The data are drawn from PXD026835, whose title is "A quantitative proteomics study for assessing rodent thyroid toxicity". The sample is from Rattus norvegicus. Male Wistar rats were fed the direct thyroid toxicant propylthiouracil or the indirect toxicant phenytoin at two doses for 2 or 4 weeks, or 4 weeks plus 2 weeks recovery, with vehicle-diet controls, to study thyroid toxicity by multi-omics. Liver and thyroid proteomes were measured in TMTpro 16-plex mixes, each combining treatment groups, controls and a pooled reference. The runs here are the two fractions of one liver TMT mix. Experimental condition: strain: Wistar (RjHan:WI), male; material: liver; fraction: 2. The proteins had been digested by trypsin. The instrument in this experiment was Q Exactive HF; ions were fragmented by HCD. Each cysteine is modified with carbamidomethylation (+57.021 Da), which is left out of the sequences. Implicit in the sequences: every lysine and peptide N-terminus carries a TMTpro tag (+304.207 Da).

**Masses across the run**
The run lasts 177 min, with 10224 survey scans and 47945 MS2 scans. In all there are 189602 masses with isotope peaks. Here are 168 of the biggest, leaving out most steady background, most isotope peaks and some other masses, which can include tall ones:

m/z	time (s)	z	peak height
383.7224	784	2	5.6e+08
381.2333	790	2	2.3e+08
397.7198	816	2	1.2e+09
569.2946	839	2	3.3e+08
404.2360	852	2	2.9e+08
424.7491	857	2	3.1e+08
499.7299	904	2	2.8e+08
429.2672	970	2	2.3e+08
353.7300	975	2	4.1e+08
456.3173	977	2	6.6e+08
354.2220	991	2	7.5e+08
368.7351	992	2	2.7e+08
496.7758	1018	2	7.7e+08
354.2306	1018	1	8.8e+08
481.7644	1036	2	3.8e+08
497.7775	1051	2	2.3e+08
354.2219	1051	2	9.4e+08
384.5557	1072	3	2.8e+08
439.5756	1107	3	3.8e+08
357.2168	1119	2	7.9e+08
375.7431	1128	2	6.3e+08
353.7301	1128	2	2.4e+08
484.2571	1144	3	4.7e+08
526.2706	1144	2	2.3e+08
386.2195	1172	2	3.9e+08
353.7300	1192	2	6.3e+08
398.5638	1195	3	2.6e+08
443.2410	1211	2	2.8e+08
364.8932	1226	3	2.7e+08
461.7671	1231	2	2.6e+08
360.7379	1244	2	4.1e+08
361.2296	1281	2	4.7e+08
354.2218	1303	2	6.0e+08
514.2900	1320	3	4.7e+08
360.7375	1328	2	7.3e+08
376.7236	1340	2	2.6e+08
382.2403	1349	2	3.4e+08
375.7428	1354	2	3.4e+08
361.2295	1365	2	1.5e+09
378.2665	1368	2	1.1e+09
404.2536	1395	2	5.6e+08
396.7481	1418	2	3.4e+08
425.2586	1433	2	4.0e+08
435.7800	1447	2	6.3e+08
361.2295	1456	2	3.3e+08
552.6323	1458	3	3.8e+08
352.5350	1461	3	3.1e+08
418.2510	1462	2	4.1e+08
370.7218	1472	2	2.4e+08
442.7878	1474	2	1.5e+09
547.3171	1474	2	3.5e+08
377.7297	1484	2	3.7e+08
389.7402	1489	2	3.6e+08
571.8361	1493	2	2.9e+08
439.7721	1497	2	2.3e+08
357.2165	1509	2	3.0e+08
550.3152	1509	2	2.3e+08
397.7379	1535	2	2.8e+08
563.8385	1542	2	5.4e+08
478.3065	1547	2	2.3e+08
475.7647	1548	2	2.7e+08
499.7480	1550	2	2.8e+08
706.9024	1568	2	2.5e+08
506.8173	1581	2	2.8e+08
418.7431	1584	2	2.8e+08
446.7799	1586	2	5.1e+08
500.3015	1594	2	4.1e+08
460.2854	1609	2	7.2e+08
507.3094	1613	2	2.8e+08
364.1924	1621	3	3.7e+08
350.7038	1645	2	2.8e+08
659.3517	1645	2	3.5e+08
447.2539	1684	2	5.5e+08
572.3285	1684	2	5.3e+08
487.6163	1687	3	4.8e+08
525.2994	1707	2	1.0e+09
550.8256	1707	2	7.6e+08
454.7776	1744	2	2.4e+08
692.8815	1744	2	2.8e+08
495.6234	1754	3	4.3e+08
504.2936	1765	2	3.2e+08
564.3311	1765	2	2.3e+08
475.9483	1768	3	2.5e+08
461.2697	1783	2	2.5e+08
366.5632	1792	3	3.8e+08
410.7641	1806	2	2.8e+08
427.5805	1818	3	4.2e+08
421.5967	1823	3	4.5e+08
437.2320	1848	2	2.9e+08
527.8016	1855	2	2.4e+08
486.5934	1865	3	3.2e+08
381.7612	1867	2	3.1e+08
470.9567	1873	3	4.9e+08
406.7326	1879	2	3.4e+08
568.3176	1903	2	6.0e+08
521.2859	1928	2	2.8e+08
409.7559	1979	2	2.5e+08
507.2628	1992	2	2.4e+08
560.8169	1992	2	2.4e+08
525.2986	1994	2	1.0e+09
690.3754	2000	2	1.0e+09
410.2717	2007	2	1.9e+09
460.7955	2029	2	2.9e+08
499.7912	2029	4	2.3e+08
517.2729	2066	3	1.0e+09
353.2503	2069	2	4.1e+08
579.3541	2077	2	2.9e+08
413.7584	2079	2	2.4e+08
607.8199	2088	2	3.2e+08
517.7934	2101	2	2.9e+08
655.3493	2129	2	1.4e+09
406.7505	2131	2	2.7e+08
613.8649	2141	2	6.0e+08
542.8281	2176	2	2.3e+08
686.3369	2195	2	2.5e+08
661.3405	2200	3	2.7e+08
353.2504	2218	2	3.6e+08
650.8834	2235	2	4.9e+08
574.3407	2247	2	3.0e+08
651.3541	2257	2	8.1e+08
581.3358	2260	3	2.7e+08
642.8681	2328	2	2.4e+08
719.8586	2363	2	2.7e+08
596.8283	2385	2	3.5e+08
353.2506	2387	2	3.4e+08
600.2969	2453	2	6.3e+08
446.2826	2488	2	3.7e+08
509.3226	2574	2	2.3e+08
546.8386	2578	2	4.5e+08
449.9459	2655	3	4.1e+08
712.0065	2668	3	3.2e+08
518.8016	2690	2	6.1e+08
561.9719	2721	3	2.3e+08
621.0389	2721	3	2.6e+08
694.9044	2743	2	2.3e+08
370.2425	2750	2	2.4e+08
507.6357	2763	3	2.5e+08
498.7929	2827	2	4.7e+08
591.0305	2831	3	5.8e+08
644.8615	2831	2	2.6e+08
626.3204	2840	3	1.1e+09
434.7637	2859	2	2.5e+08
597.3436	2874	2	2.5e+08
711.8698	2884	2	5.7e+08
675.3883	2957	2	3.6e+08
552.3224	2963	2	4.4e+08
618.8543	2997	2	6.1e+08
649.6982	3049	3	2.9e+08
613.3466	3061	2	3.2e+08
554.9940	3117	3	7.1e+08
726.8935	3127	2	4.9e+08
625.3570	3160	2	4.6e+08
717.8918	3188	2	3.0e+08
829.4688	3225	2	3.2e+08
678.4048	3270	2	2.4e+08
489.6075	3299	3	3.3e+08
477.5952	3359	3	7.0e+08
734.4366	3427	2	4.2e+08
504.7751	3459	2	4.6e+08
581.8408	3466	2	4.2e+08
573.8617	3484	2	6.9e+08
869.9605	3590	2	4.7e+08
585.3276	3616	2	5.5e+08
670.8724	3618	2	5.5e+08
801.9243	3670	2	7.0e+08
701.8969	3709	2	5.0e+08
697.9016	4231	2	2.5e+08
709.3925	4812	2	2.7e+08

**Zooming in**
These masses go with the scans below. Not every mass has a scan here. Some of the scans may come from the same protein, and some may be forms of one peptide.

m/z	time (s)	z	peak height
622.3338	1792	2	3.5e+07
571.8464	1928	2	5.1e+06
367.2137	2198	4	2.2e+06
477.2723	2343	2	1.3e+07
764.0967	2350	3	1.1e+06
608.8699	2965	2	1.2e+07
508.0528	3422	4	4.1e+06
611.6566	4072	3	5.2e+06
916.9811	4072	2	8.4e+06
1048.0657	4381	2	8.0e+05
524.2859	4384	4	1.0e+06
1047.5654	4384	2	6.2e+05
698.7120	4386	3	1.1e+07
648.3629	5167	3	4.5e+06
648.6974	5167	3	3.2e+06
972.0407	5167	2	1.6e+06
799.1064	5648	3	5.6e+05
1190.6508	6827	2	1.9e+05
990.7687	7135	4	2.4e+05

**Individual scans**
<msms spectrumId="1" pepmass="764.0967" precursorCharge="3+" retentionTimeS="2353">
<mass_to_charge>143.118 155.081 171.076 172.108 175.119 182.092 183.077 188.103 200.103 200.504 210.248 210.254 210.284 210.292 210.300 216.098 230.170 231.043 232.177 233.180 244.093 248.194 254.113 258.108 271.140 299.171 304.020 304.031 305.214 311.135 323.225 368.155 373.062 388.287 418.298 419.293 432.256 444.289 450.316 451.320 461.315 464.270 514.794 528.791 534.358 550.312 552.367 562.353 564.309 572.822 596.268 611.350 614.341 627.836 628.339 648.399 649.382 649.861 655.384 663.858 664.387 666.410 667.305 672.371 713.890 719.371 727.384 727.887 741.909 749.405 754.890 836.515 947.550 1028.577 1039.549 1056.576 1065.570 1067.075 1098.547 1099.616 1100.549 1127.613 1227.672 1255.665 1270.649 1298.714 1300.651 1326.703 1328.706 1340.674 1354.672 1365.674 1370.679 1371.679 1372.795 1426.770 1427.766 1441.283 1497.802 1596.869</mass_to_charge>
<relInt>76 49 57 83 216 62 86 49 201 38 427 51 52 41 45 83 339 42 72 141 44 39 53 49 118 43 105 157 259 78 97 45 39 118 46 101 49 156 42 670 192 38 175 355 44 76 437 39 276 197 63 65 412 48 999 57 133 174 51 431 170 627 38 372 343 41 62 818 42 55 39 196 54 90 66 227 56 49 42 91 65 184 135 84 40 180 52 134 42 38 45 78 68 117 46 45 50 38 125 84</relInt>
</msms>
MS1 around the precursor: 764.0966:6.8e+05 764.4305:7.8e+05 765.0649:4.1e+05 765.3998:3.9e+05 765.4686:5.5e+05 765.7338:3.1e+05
Call: RPGGPTGEAQAQAVNTK 99%
Source protein: LLGL scribble cell polarity complex component 2 (Llgl2, A0A8I5Y153)
Ion assignments: 155.081: internal PG, 172.108: internal AQ-CO, 188.103: internal NT-CO, 200.103: internal AQ, 216.098: internal NT, 258.108: internal GEA, 271.140: internal AQA, 299.171: internal QAV, 305.214: intact tag, 451.320: y1, 461.315: b1, 464.270: b7++, 528.791: b8++, 534.358: y2-H2O, 552.367: y2, 564.309: b9++, 628.339: b10++, 648.399: y3-H2O, 649.382: y3-NH3, 655.384: b4-NH3, 663.858: b11++, 666.410: y3, 719.371: b12-NH3++, 727.887: b12++, 754.890: b13-NH3++, 836.515: y5, 947.550: y6-NH3, 1028.577: a8, 1039.549: b8-NH3, 1056.576: b8, 1099.616: a9, 1127.613: b9, 1227.672: a10, 1255.665: b10, 1298.714: a11, 1326.703: b11

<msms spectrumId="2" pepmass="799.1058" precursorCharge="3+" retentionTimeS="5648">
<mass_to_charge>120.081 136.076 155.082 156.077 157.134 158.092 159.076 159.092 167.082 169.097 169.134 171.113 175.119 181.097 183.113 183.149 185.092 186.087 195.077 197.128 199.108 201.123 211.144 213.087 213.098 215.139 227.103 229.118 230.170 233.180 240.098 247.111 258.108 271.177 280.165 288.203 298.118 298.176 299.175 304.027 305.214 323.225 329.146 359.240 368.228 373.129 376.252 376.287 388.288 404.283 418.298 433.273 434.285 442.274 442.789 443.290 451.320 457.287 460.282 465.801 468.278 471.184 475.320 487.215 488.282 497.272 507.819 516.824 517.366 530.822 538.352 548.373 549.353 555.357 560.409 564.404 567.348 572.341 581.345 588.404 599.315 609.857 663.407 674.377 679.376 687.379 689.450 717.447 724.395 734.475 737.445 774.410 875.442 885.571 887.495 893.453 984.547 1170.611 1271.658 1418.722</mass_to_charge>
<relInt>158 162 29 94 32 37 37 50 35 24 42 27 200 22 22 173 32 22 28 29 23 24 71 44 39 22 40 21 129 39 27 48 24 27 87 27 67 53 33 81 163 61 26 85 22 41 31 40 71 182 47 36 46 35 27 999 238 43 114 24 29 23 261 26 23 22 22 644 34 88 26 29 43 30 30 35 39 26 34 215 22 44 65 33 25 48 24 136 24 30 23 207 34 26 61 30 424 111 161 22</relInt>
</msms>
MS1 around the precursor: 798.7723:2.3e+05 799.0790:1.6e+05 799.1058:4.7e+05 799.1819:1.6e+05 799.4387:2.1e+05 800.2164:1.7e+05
Call: VALEM(+15.99)LFTGEPISAQEALR 90%
Source protein: Enoyl-CoA hydratase domain-containing protein 3, mitochondrial (Echdc3, Q3MIE0)
Ion assignments: 120.081: immonium F, 158.092: y1-NH3, 175.119: y1, 271.177: y2-NH3, 280.165: internal PIS-H2O, 288.203: y2, 298.176: internal PIS, 305.214: intact tag, 329.146: internal AQE, 359.240: y3, 376.287: a1, 404.283: b1, 475.320: b2, 488.282: y4, 497.272: internal PISAQ, 560.409: a3, 588.404: b3, 599.315: y5-NH3, 687.379: y6, 689.450: a4, 717.447: b4, 774.410: y7, 887.495: y8, 984.547: y9, 1170.611: y11, 1271.658: y12, 1418.722: y13

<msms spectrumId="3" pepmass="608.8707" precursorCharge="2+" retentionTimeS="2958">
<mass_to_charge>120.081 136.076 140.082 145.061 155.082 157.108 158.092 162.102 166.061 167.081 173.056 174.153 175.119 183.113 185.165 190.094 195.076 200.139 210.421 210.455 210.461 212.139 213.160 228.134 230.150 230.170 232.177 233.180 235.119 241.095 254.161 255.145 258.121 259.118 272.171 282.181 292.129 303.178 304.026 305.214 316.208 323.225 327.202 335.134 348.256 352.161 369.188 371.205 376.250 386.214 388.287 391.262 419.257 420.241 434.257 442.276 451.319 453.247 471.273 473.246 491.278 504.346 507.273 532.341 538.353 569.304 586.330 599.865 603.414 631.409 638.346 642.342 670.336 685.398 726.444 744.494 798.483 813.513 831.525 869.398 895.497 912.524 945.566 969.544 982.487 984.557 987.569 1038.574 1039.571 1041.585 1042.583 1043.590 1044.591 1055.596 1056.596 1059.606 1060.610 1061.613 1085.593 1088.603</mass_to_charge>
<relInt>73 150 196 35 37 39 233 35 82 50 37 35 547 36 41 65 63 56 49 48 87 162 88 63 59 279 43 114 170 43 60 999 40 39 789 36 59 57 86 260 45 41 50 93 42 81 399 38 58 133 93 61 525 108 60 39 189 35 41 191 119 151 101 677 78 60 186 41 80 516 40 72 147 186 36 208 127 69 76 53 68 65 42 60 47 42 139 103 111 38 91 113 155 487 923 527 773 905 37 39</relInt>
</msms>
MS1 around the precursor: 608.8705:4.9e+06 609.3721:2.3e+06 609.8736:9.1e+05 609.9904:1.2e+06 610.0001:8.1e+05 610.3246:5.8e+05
Call: NIVLSNPR 99%
Source protein: Enoyl-CoA hydratase domain-containing protein 3, mitochondrial (Echdc3, Q3MIE0)
Ion assignments: 157.108: y1-H2O, 158.092: y1-NH3, 175.119: y1, 185.165: internal IV-CO, 213.160: internal IV, 254.161: y2-H2O, 255.145: y2-NH3, 272.171: y2, 305.214: intact tag, 369.188: y3-NH3, 386.214: y3, 391.262: a1, 419.257: b1, 473.246: y4, 504.346: a2, 532.341: b2, 569.304: y5-NH3, 586.330: y5, 599.865: p-H2O++, 603.414: a3, 631.409: b3, 685.398: y6, 744.494: b4, 798.483: y7, 813.513: b5-H2O, 831.525: b5, 945.566: b6

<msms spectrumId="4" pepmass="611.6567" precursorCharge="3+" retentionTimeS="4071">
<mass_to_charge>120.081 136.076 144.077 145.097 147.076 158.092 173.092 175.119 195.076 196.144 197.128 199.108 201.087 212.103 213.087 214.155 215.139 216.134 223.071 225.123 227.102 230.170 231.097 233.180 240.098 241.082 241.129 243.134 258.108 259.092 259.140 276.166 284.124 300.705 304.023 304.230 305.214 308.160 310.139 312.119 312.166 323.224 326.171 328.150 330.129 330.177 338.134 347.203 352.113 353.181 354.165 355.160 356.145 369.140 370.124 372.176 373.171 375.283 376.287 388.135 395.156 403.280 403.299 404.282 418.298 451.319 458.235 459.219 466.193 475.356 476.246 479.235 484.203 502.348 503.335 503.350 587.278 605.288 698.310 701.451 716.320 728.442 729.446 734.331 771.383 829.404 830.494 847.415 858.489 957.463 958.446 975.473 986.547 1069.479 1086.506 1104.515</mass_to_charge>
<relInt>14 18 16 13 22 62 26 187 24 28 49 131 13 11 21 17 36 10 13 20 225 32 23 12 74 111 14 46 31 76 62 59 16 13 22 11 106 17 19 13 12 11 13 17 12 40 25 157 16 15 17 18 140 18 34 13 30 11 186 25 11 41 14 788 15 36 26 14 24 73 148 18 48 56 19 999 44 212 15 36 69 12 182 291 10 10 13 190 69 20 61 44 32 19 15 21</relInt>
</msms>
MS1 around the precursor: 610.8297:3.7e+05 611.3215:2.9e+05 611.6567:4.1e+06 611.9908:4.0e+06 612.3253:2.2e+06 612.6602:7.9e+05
Call: VVPEEQLEEEATR 99%
Source protein: Enoyl-CoA hydratase domain-containing protein 3, mitochondrial (Echdc3, Q3MIE0)
Ion assignments: 145.097: internal AT-CO, 158.092: y1-NH3, 173.092: internal AT, 175.119: y1, 197.128: internal VP, 199.108: internal PE-CO, 201.087: internal EA, 215.139: internal LE-CO, 225.123: internal LE-H2O, 227.102: internal PE, 231.097: internal EE-CO, 240.098: internal EQ-H2O, 241.082: internal EE-H2O, 243.134: internal LE, 258.108: internal EQ, 259.092: internal EE, 259.140: y2-NH3, 276.166: y2, 305.214: intact tag, 308.160: internal VPE-H2O, 312.119: internal EEA-H2O, 326.171: internal VPE, 330.129: internal EEA, 330.177: y3-NH3, 338.134: internal PEE-H2O, 347.203: y3, 354.165: internal LEE-H2O, 356.145: internal PEE, 370.124: internal EEE-H2O, 372.176: internal LEE, 376.287: a1, 388.135: internal EEE, 404.282: b1, 458.235: y4-H2O, 459.219: y4-NH3, 475.356: a2, 476.246: y4, 479.235: y8-H2O++, 484.203: internal PEEQ, 503.350: b2, 587.278: y5-H2O, 605.288: y5, 701.451: a4, 716.320: y6-H2O, 729.446: b4, 734.331: y6, 829.404: y7-H2O, 830.494: a5, 847.415: y7, 858.489: b5, 957.463: y8-H2O, 958.446: y8-NH3, 975.473: y8, 986.547: b6, 1086.506: y9-H2O, 1104.515: y9

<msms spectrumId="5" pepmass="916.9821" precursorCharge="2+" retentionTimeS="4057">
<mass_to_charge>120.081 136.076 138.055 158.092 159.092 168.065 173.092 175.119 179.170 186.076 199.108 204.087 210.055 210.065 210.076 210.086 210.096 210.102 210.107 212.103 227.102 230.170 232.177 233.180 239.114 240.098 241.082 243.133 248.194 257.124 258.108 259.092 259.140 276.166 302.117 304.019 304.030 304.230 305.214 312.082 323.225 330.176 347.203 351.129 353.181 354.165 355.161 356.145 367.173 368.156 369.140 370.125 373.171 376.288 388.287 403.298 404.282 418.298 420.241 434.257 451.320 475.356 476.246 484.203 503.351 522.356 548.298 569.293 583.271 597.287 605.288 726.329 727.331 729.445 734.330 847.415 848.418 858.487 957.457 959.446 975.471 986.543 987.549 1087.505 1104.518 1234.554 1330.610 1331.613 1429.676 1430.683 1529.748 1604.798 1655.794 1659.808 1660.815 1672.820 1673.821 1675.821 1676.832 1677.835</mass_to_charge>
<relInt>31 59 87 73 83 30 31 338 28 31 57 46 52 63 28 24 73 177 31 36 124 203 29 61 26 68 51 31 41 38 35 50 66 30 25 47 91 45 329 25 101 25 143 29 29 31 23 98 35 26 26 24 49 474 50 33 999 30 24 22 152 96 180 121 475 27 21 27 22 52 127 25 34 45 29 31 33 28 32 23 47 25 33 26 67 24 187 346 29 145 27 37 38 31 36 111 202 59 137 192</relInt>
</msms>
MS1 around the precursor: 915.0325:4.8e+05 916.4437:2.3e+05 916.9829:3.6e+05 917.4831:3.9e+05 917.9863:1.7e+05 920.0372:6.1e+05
Same neutral mass as scan 4, in a different charge state and at about the same time. The peaks in common include that scan's y2, y3, y4, y5, y6, y7, y8 and y9.
Call: VVPEEQLEEEATR 99%
Source protein: Enoyl-CoA hydratase domain-containing protein 3, mitochondrial (Echdc3, Q3MIE0)
Ion assignments: 158.092: y1-NH3, 173.092: internal AT, 175.119: y1, 199.108: internal PE-CO, 227.102: internal PE, 240.098: internal EQ-H2O, 241.082: internal EE-H2O, 243.133: internal LE, 258.108: internal EQ, 259.092: internal EE, 259.140: y2-NH3, 276.166: y2, 305.214: intact tag, 330.176: y3-NH3, 347.203: y3, 356.145: internal PEE, 376.288: a1, 404.282: b1, 475.356: a2, 476.246: y4, 484.203: internal PEEQ, 503.351: b2, 597.287: internal PEEQL, 605.288: y5, 726.329: internal PEEQLE, 729.445: b4, 734.330: y6, 847.415: y7, 848.418: y7 isotope, 858.487: b5, 957.457: y8-H2O, 975.471: y8, 986.543: b6, 1104.518: y9, 1330.610: y11, 1429.676: y12

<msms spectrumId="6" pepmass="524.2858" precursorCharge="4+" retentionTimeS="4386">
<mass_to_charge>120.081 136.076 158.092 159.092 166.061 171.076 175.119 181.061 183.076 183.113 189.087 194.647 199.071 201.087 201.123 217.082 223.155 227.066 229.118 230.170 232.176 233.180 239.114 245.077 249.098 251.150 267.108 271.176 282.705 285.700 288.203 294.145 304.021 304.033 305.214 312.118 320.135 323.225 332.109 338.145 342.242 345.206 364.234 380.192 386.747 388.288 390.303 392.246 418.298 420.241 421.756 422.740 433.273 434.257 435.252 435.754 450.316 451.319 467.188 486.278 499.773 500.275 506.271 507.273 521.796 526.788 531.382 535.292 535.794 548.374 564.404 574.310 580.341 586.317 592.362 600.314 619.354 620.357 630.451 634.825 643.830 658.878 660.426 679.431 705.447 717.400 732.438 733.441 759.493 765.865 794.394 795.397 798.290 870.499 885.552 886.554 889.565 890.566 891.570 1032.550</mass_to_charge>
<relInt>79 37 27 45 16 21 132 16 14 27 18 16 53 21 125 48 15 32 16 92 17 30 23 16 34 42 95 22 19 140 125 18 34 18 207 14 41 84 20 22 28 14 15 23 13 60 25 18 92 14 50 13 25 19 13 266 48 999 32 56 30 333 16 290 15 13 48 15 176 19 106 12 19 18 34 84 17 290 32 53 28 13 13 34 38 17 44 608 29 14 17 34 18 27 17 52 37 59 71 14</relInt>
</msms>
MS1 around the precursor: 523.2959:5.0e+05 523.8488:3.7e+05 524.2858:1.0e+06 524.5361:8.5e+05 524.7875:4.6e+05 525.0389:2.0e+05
Call: SDILHEAESEDLK 99%
Source protein: Enoyl-CoA hydratase domain-containing protein 3, mitochondrial (Echdc3, Q3MIE0)
Ion assignments: 183.076: internal EA-H2O, 189.087: internal ES-CO, 199.071: internal ES-H2O, 201.087: internal EA, 201.123: internal DI-CO, 217.082: internal ES, 223.155: internal LH-CO, 227.066: internal ED-H2O, 229.118: internal DI, 239.114: internal HE-CO, 245.077: internal ED, 249.098: internal HE-H2O, 251.150: internal LH, 267.108: internal HE, 282.705: y2++, 305.214: intact tag, 320.135: internal HEA-H2O, 332.109: internal SED, 338.145: internal HEA, 364.234: internal ILH, 380.192: internal LHE, 392.246: b1, 435.754: b5++, 451.319: y1, 467.188: internal HEAE, 500.275: b6++, 507.273: b2, 526.788: b7-H2O++, 535.794: b7++, 564.404: y2, 592.362: a3, 600.314: b8++, 620.357: b3, 634.825: b9-H2O++, 643.830: b9++, 679.431: y3, 705.447: a4, 733.441: b4, 765.865: b11++, 870.499: b5

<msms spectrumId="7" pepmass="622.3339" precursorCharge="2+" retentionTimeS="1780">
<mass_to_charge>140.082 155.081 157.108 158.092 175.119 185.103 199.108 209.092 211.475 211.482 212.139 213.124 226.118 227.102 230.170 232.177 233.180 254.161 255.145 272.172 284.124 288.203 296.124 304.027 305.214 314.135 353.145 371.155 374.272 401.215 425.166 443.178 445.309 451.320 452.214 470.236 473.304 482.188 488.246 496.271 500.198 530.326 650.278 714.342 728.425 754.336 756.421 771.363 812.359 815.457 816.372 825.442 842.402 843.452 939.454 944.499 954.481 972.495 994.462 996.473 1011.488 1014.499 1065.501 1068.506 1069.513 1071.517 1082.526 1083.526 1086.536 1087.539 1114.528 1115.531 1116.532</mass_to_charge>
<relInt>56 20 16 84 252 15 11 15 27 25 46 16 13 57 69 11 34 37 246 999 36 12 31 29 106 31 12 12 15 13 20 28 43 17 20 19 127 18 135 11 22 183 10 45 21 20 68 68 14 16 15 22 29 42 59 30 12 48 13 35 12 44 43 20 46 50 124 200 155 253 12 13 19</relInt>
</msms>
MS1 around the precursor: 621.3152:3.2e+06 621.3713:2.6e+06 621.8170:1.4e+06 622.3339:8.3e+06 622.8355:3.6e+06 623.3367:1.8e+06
Call: PAGPESEPR 99%
Source protein: Enoyl-CoA hydratase domain-containing protein 3, mitochondrial (Echdc3, Q3MIE0)
Ion assignments: 155.081: internal GP, 157.108: y1-H2O, 158.092: y1-NH3, 175.119: y1, 199.108: internal PE-CO, 209.092: internal PE-H2O, 226.118: internal AGP, 227.102: internal PE, 254.161: y2-H2O, 255.145: y2-NH3, 272.172: y2, 284.124: internal GPE, 296.124: internal PES-H2O, 305.214: intact tag, 314.135: internal PES, 371.155: internal GPES, 374.272: a1, 401.215: y3, 443.178: internal PESE, 445.309: a2, 470.236: y4-H2O, 473.304: b2, 488.246: y4, 530.326: b3, 714.342: y6, 728.425: a5, 754.336: y7-NH3, 756.421: b5, 771.363: y7, 815.457: a6, 825.442: b6-H2O, 842.402: y8, 843.452: b6, 944.499: a7, 954.481: b7-H2O, 972.495: b7

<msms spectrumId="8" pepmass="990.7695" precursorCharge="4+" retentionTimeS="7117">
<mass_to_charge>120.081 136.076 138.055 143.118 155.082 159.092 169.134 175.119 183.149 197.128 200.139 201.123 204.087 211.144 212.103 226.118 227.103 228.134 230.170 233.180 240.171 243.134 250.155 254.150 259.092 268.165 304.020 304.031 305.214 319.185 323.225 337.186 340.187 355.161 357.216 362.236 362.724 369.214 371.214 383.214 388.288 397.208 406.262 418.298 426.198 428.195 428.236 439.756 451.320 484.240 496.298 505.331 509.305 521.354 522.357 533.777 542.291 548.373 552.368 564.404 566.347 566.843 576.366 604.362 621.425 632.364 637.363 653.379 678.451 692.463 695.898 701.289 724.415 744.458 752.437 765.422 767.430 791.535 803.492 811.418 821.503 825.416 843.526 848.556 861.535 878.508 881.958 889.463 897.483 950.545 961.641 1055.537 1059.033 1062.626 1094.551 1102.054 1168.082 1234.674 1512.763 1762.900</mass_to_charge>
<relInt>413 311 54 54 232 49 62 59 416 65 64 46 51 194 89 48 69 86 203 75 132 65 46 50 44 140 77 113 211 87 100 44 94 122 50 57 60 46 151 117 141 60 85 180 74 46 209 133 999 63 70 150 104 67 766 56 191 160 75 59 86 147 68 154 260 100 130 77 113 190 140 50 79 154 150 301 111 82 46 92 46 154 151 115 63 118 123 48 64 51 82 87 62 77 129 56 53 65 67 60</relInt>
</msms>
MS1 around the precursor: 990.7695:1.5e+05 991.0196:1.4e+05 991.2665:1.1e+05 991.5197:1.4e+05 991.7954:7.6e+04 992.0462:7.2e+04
Call: NHPVPIVAMVN(+0.98)GLATAAGCQLVASCDIAVASDK picked at isotope +1 30%; else NHPVPIVAMVNGLATAAGCQ(+0.98)LVASCDIAVASDK picked at isotope +1 20%; else NHPVPIVAMVNGLATAAGCQLVASCDIAVASDK picked at isotope +2 10%
Source protein: Enoyl-CoA hydratase domain-containing protein 3, mitochondrial (Echdc3, Q3MIE0), if the peptide is right
Ion assignments (top candidate): 305.214: intact tag, 451.320: y1, 566.347: y2, 566.843: b8++, 632.364: b9++, 724.415: y4, 752.437: b4

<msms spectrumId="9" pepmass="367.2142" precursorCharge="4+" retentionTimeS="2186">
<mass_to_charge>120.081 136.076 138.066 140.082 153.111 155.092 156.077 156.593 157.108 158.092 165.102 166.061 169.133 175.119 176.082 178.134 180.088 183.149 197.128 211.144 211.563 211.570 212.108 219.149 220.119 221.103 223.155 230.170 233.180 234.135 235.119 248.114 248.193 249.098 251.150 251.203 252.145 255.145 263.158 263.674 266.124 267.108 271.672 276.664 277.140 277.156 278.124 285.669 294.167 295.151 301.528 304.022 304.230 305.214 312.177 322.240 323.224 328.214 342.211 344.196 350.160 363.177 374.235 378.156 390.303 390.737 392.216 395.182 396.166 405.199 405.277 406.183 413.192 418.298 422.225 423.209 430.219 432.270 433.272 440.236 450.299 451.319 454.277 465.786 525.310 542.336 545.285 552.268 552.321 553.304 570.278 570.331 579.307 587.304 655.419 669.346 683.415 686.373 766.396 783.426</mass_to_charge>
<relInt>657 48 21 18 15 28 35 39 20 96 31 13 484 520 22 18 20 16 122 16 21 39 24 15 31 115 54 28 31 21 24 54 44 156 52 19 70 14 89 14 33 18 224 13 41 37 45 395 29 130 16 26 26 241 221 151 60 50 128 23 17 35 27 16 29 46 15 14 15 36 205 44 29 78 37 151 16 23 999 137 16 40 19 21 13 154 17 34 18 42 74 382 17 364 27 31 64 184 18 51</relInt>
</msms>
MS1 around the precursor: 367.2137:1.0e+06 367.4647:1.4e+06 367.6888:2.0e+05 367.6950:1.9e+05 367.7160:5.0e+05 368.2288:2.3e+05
Call: QHLPVFQHR 99%
Source protein: Deaminated glutathione amidase (Nit1, Q7TQ94)
Ion assignments: 120.081: immonium F, 156.593: y2++, 157.108: y1-H2O, 158.092: y1-NH3, 169.133: internal PV-CO, 175.119: y1, 183.149: internal LP-CO, 197.128: internal PV, 211.144: internal LP, 212.108: y3-NH3++, 223.155: internal HL-CO, 251.150: internal HL, 266.124: internal QH, 276.664: b2-H2O++, 277.156: b2-NH3++, 285.669: b2++, 294.167: y2-H2O, 295.151: y2-NH3, 305.214: intact tag, 312.177: y2, 342.211: b3++, 344.196: internal PVF, 390.737: b4++, 392.216: y6++, 405.277: a1, 413.192: internal FQH, 422.225: y3-H2O, 423.209: y3-NH3, 433.272: b1, 440.236: y3, 542.336: a2, 552.321: b2-H2O, 553.304: b2-NH3, 570.278: y4-NH3, 570.331: b2, 587.304: y4, 655.419: a3, 669.346: y5-NH3, 683.415: b3, 686.373: y5, 766.396: y6-NH3, 783.426: y6

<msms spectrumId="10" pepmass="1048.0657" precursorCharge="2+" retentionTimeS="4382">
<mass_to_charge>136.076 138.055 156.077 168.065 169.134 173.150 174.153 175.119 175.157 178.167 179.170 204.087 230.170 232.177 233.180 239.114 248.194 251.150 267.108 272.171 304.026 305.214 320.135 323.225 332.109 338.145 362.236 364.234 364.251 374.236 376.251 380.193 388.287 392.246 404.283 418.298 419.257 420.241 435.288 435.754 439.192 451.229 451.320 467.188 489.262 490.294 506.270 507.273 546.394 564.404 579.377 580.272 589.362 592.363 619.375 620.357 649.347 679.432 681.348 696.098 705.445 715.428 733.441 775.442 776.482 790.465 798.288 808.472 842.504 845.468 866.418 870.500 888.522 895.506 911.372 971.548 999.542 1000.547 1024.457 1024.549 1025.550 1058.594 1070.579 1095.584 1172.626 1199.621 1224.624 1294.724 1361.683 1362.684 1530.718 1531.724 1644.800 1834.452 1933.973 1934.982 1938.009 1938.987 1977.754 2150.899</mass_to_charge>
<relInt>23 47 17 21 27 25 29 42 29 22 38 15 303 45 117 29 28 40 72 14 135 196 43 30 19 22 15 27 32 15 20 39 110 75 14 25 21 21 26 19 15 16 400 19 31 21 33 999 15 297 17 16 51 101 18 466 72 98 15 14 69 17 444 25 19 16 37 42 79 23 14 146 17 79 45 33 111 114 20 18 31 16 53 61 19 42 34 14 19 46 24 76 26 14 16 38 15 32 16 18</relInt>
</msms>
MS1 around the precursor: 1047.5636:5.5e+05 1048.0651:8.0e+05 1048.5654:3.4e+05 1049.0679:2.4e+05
Call: SDILHEAESEDLK picked at isotope +1 99%
Source protein: Enoyl-CoA hydratase domain-containing protein 3, mitochondrial (Echdc3, Q3MIE0)
Ion assignments: 239.114: internal HE-CO, 251.150: internal LH, 267.108: internal HE, 305.214: intact tag, 320.135: internal HEA-H2O, 332.109: internal SED, 338.145: internal HEA, 364.234: internal ILH, 364.251: a1, 380.193: internal LHE, 392.246: b1, 451.229: internal LHEA, 451.320: y1, 467.188: internal HEAE, 489.262: b2-H2O, 507.273: b2, 546.394: y2-H2O, 564.404: y2, 592.363: a3, 620.357: b3, 679.432: y3, 681.348: y9++, 705.445: a4, 715.428: b4-H2O, 733.441: b4, 790.465: y4-H2O, 808.472: y4, 842.504: a5, 870.500: b5, 895.506: y5, 971.548: a6, 999.542: b6, 1000.547: b6 isotope, 1024.549: y6, 1025.550: y6 isotope, 1070.579: b7, 1095.584: y7, 1199.621: b8, 1224.624: y8, 1361.683: y9, 1362.684: y9 isotope, 1530.718: b11, 1531.724: b11 isotope

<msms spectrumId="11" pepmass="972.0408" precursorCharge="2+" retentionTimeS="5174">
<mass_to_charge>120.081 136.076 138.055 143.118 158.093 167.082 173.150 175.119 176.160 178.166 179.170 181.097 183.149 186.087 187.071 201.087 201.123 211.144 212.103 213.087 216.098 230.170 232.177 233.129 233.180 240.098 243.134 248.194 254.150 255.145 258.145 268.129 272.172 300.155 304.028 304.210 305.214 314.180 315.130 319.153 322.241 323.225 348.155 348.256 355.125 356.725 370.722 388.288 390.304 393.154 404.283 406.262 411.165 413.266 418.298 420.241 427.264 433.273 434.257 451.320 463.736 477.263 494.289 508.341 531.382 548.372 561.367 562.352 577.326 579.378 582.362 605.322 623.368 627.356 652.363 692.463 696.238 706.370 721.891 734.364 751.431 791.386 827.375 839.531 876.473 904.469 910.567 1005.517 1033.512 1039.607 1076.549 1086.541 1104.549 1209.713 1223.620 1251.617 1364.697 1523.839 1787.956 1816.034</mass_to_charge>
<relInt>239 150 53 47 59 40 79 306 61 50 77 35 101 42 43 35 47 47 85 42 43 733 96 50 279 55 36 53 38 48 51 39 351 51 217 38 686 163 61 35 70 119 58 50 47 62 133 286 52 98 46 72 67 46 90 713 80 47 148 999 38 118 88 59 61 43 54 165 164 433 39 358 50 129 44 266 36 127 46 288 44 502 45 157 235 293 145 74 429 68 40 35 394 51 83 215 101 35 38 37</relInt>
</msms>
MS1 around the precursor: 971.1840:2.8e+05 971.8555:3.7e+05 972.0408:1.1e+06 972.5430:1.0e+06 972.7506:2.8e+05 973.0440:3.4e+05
Call: DGQEGIEAFIQK 99%
Source protein: Enoyl-CoA hydratase domain-containing protein 3, mitochondrial (Echdc3, Q3MIE0)
Ion assignments: 120.081: immonium F, 158.093: internal GQ-CO, 186.087: internal GQ, 187.071: internal EG, 201.087: internal EA, 243.134: internal IE, 300.155: internal EGI, 305.214: intact tag, 315.130: internal GQE, 348.155: internal EAF, 420.241: b1, 451.320: y1, 477.263: b2, 561.367: y2-H2O, 562.352: y2-NH3, 577.326: a3, 579.378: y2, 605.322: b3, 692.463: y3, 706.370: a4, 734.364: b4, 791.386: b5, 839.531: y4, 876.473: a6, 904.469: b6, 910.567: y5, 1005.517: a7, 1033.512: b7, 1039.607: y6, 1076.549: a8, 1086.541: b8-H2O, 1104.549: b8, 1209.713: y8, 1223.620: a9, 1251.617: b9, 1364.697: b10, 1523.839: y11

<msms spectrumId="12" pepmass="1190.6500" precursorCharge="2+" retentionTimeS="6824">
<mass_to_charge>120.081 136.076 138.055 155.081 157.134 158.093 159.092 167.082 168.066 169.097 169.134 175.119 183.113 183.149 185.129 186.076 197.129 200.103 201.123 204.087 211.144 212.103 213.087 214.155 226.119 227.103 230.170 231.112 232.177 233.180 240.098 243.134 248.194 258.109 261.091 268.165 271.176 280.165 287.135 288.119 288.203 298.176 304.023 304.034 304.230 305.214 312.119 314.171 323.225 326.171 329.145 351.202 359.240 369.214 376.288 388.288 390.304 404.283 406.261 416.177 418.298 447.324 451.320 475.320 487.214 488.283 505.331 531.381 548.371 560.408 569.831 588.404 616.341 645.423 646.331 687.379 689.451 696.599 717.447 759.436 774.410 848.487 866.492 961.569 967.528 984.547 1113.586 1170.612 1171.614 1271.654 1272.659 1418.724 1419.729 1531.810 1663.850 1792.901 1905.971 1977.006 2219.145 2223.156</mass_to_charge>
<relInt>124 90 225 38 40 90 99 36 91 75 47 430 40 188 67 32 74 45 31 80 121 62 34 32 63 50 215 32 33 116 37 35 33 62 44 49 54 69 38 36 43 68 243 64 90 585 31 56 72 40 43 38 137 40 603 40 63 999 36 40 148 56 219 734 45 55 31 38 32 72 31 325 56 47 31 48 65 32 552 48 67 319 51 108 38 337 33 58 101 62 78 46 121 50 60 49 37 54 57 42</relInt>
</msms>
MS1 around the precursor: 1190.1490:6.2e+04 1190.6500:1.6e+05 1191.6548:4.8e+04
Call: VALEMLFTGEPISAQEALR picked at isotope +1 99%
Source protein: Enoyl-CoA hydratase domain-containing protein 3, mitochondrial (Echdc3, Q3MIE0)
Ion assignments: 120.081: immonium F, 157.134: internal AL-CO, 158.093: y1-NH3, 175.119: y1, 183.113: internal IS-H2O, 183.149: internal PI-CO, 185.129: internal AL, 200.103: internal AQ, 201.123: internal IS, 211.144: internal PI, 227.103: internal EP, 240.098: internal QE-H2O, 243.134: internal LE, 258.109: internal QE, 261.091: internal EM, 271.176: y2-NH3, 280.165: internal PIS-H2O, 287.135: internal SAQ, 288.119: internal TGE, 288.203: y2, 298.176: internal PIS, 305.214: intact tag, 314.171: internal ALE, 329.145: internal AQE, 359.240: y3, 369.214: internal PISA, 376.288: a1, 404.283: b1, 416.177: internal SAQE, 447.324: a2, 475.320: b2, 488.283: y4, 560.408: a3, 588.404: b3, 616.341: y5, 687.379: y6, 689.451: a4, 717.447: b4, 774.410: y7, 848.487: b5, 961.569: b6, 967.528: y9-NH3, 984.547: y9, 1113.586: y10, 1170.612: y11, 1171.614: y11 isotope, 1271.654: y12, 1272.659: y12 isotope, 1418.724: y13, 1419.729: y13 isotope, 1531.810: y14

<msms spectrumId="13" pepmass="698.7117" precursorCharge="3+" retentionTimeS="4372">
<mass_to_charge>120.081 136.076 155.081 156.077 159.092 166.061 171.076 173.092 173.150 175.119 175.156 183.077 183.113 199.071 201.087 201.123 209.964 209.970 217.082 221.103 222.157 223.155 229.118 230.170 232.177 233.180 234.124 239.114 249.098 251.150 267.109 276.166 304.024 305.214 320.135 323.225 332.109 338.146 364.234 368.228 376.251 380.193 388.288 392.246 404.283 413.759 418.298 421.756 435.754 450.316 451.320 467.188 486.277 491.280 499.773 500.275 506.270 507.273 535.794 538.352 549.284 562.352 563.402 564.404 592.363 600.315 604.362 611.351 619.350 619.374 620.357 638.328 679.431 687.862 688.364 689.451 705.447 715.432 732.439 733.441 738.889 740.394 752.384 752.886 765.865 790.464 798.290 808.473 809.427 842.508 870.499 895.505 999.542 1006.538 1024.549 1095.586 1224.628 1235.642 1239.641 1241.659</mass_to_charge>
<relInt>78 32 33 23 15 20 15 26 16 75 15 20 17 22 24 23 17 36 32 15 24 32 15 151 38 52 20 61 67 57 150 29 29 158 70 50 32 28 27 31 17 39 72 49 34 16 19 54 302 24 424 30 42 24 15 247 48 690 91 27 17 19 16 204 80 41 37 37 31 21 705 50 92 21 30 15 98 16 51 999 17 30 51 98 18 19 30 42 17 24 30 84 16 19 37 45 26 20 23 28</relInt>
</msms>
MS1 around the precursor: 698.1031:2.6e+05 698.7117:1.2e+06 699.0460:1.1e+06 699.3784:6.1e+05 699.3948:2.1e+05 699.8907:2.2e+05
Same neutral mass as scan 6, at another charge and at about the same time. Shared peaks include scan 6's b5++, b6++, b7++, b8++, b11++, y1, y2 and y3.
Call: SDILHEAESEDLK 99%
Source protein: Enoyl-CoA hydratase domain-containing protein 3, mitochondrial (Echdc3, Q3MIE0)
Ion assignments: 173.092: internal EA-CO, 183.077: internal EA-H2O, 199.071: internal ES-H2O, 201.087: internal EA, 201.123: internal DI-CO, 217.082: internal ES, 223.155: internal LH-CO, 229.118: internal DI, 239.114: internal HE-CO, 249.098: internal HE-H2O, 251.150: internal LH, 267.109: internal HE, 305.214: intact tag, 320.135: internal HEA-H2O, 332.109: internal SED, 338.146: internal HEA, 364.234: internal ILH, 380.193: internal LHE, 392.246: b1, 435.754: b5++, 451.320: y1, 467.188: internal HEAE, 500.275: b6++, 507.273: b2, 535.794: b7++, 564.404: y2, 592.363: a3, 600.315: b8++, 620.357: b3, 679.431: y3, 705.447: a4, 715.432: b4-H2O, 733.441: b4, 765.865: b11++, 790.464: y4-H2O, 808.473: y4, 842.508: a5, 870.499: b5, 895.505: y5, 999.542: b6, 1006.538: y6-H2O, 1024.549: y6, 1095.586: y7, 1224.628: y8

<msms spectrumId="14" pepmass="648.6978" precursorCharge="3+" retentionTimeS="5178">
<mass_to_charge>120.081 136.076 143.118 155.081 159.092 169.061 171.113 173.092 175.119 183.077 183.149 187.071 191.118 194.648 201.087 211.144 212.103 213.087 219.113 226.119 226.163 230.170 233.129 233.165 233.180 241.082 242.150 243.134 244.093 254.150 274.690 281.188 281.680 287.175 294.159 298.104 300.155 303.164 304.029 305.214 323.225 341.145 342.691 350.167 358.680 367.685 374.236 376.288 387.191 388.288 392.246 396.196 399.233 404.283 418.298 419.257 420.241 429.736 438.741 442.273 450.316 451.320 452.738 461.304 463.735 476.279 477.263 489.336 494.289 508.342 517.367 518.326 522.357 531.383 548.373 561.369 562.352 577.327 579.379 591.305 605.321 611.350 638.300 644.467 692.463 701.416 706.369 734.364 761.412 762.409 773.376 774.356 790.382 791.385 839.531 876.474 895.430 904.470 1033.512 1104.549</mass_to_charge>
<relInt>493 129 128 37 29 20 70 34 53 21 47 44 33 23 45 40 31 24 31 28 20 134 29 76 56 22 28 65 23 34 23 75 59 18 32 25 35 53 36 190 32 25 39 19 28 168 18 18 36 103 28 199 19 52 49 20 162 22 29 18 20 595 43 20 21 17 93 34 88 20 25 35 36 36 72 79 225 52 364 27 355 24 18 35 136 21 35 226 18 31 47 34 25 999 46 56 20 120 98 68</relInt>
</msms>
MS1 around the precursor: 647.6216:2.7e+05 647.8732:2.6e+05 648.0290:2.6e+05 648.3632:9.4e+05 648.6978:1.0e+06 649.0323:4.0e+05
Call: DGQEGIEAFIQK picked at isotope +1 99%
Source protein: Enoyl-CoA hydratase domain-containing protein 3, mitochondrial (Echdc3, Q3MIE0)
Ion assignments: 120.081: immonium F, 143.118: internal GI-CO, 169.061: internal EG-H2O, 171.113: internal GI, 173.092: internal EA-CO, 183.077: internal EA-H2O, 187.071: internal EG, 191.118: internal AF-CO, 201.087: internal EA, 219.113: internal AF, 226.163: y1++, 242.150: internal IQ, 243.134: internal IE, 281.680: y2-NH3++, 300.155: internal EGI, 305.214: intact tag, 392.246: a1, 420.241: b1, 451.320: y1, 477.263: b2, 561.369: y2-H2O, 562.352: y2-NH3, 577.327: a3, 579.379: y2, 605.321: b3, 692.463: y3, 706.369: a4, 734.364: b4, 773.376: b5-H2O, 774.356: b5-NH3, 791.385: b5, 839.531: y4, 876.474: a6, 904.470: b6, 1033.512: b7, 1104.549: b8

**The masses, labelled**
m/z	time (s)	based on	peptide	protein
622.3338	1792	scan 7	PAGPESEPR	Echdc3
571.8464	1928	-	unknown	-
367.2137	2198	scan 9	QHLPVFQHR	Nit1
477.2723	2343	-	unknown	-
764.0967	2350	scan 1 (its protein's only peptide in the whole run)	RPGGPTGEAQAQAVNTK	Llgl2 (rests on one peptide)
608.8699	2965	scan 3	NIVLSNPR	Echdc3
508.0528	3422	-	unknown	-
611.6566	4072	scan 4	VVPEEQLEEEATR	Echdc3
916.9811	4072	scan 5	VVPEEQLEEEATR	Echdc3
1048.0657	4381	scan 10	SDILHEAESEDLK picked at isotope +1	Echdc3
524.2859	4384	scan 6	SDILHEAESEDLK	Echdc3
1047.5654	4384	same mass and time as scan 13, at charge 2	SDILHEAESEDLK	Echdc3
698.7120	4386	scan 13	SDILHEAESEDLK	Echdc3
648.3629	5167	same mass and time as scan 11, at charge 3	DGQEGIEAFIQK	Echdc3
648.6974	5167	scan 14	DGQEGIEAFIQK picked at isotope +1	Echdc3
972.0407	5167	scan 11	DGQEGIEAFIQK	Echdc3
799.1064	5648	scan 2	VALEM(+15.99)LFTGEPISAQEALR	Echdc3
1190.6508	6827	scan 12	VALEMLFTGEPISAQEALR picked at isotope +1	Echdc3
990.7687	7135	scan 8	NHPVPIVAMVN(+0.98)GLATAAGCQLVASCDIAVASDK picked at isotope +1 (only a guess)	Echdc3, if the peptide is right

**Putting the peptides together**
- Scans 2, 3, 4, 5, 6, 7, 10, 11, 12, 13 and 14: 6 peptides of Enoyl-CoA hydratase domain-containing protein 3, mitochondrial (Echdc3, Q3MIE0). These scans cover residues 38-46, 58-65, 80-92, 198-216, 223-235 and 282-293 of its 300 residues. Scan 8 may belong here too.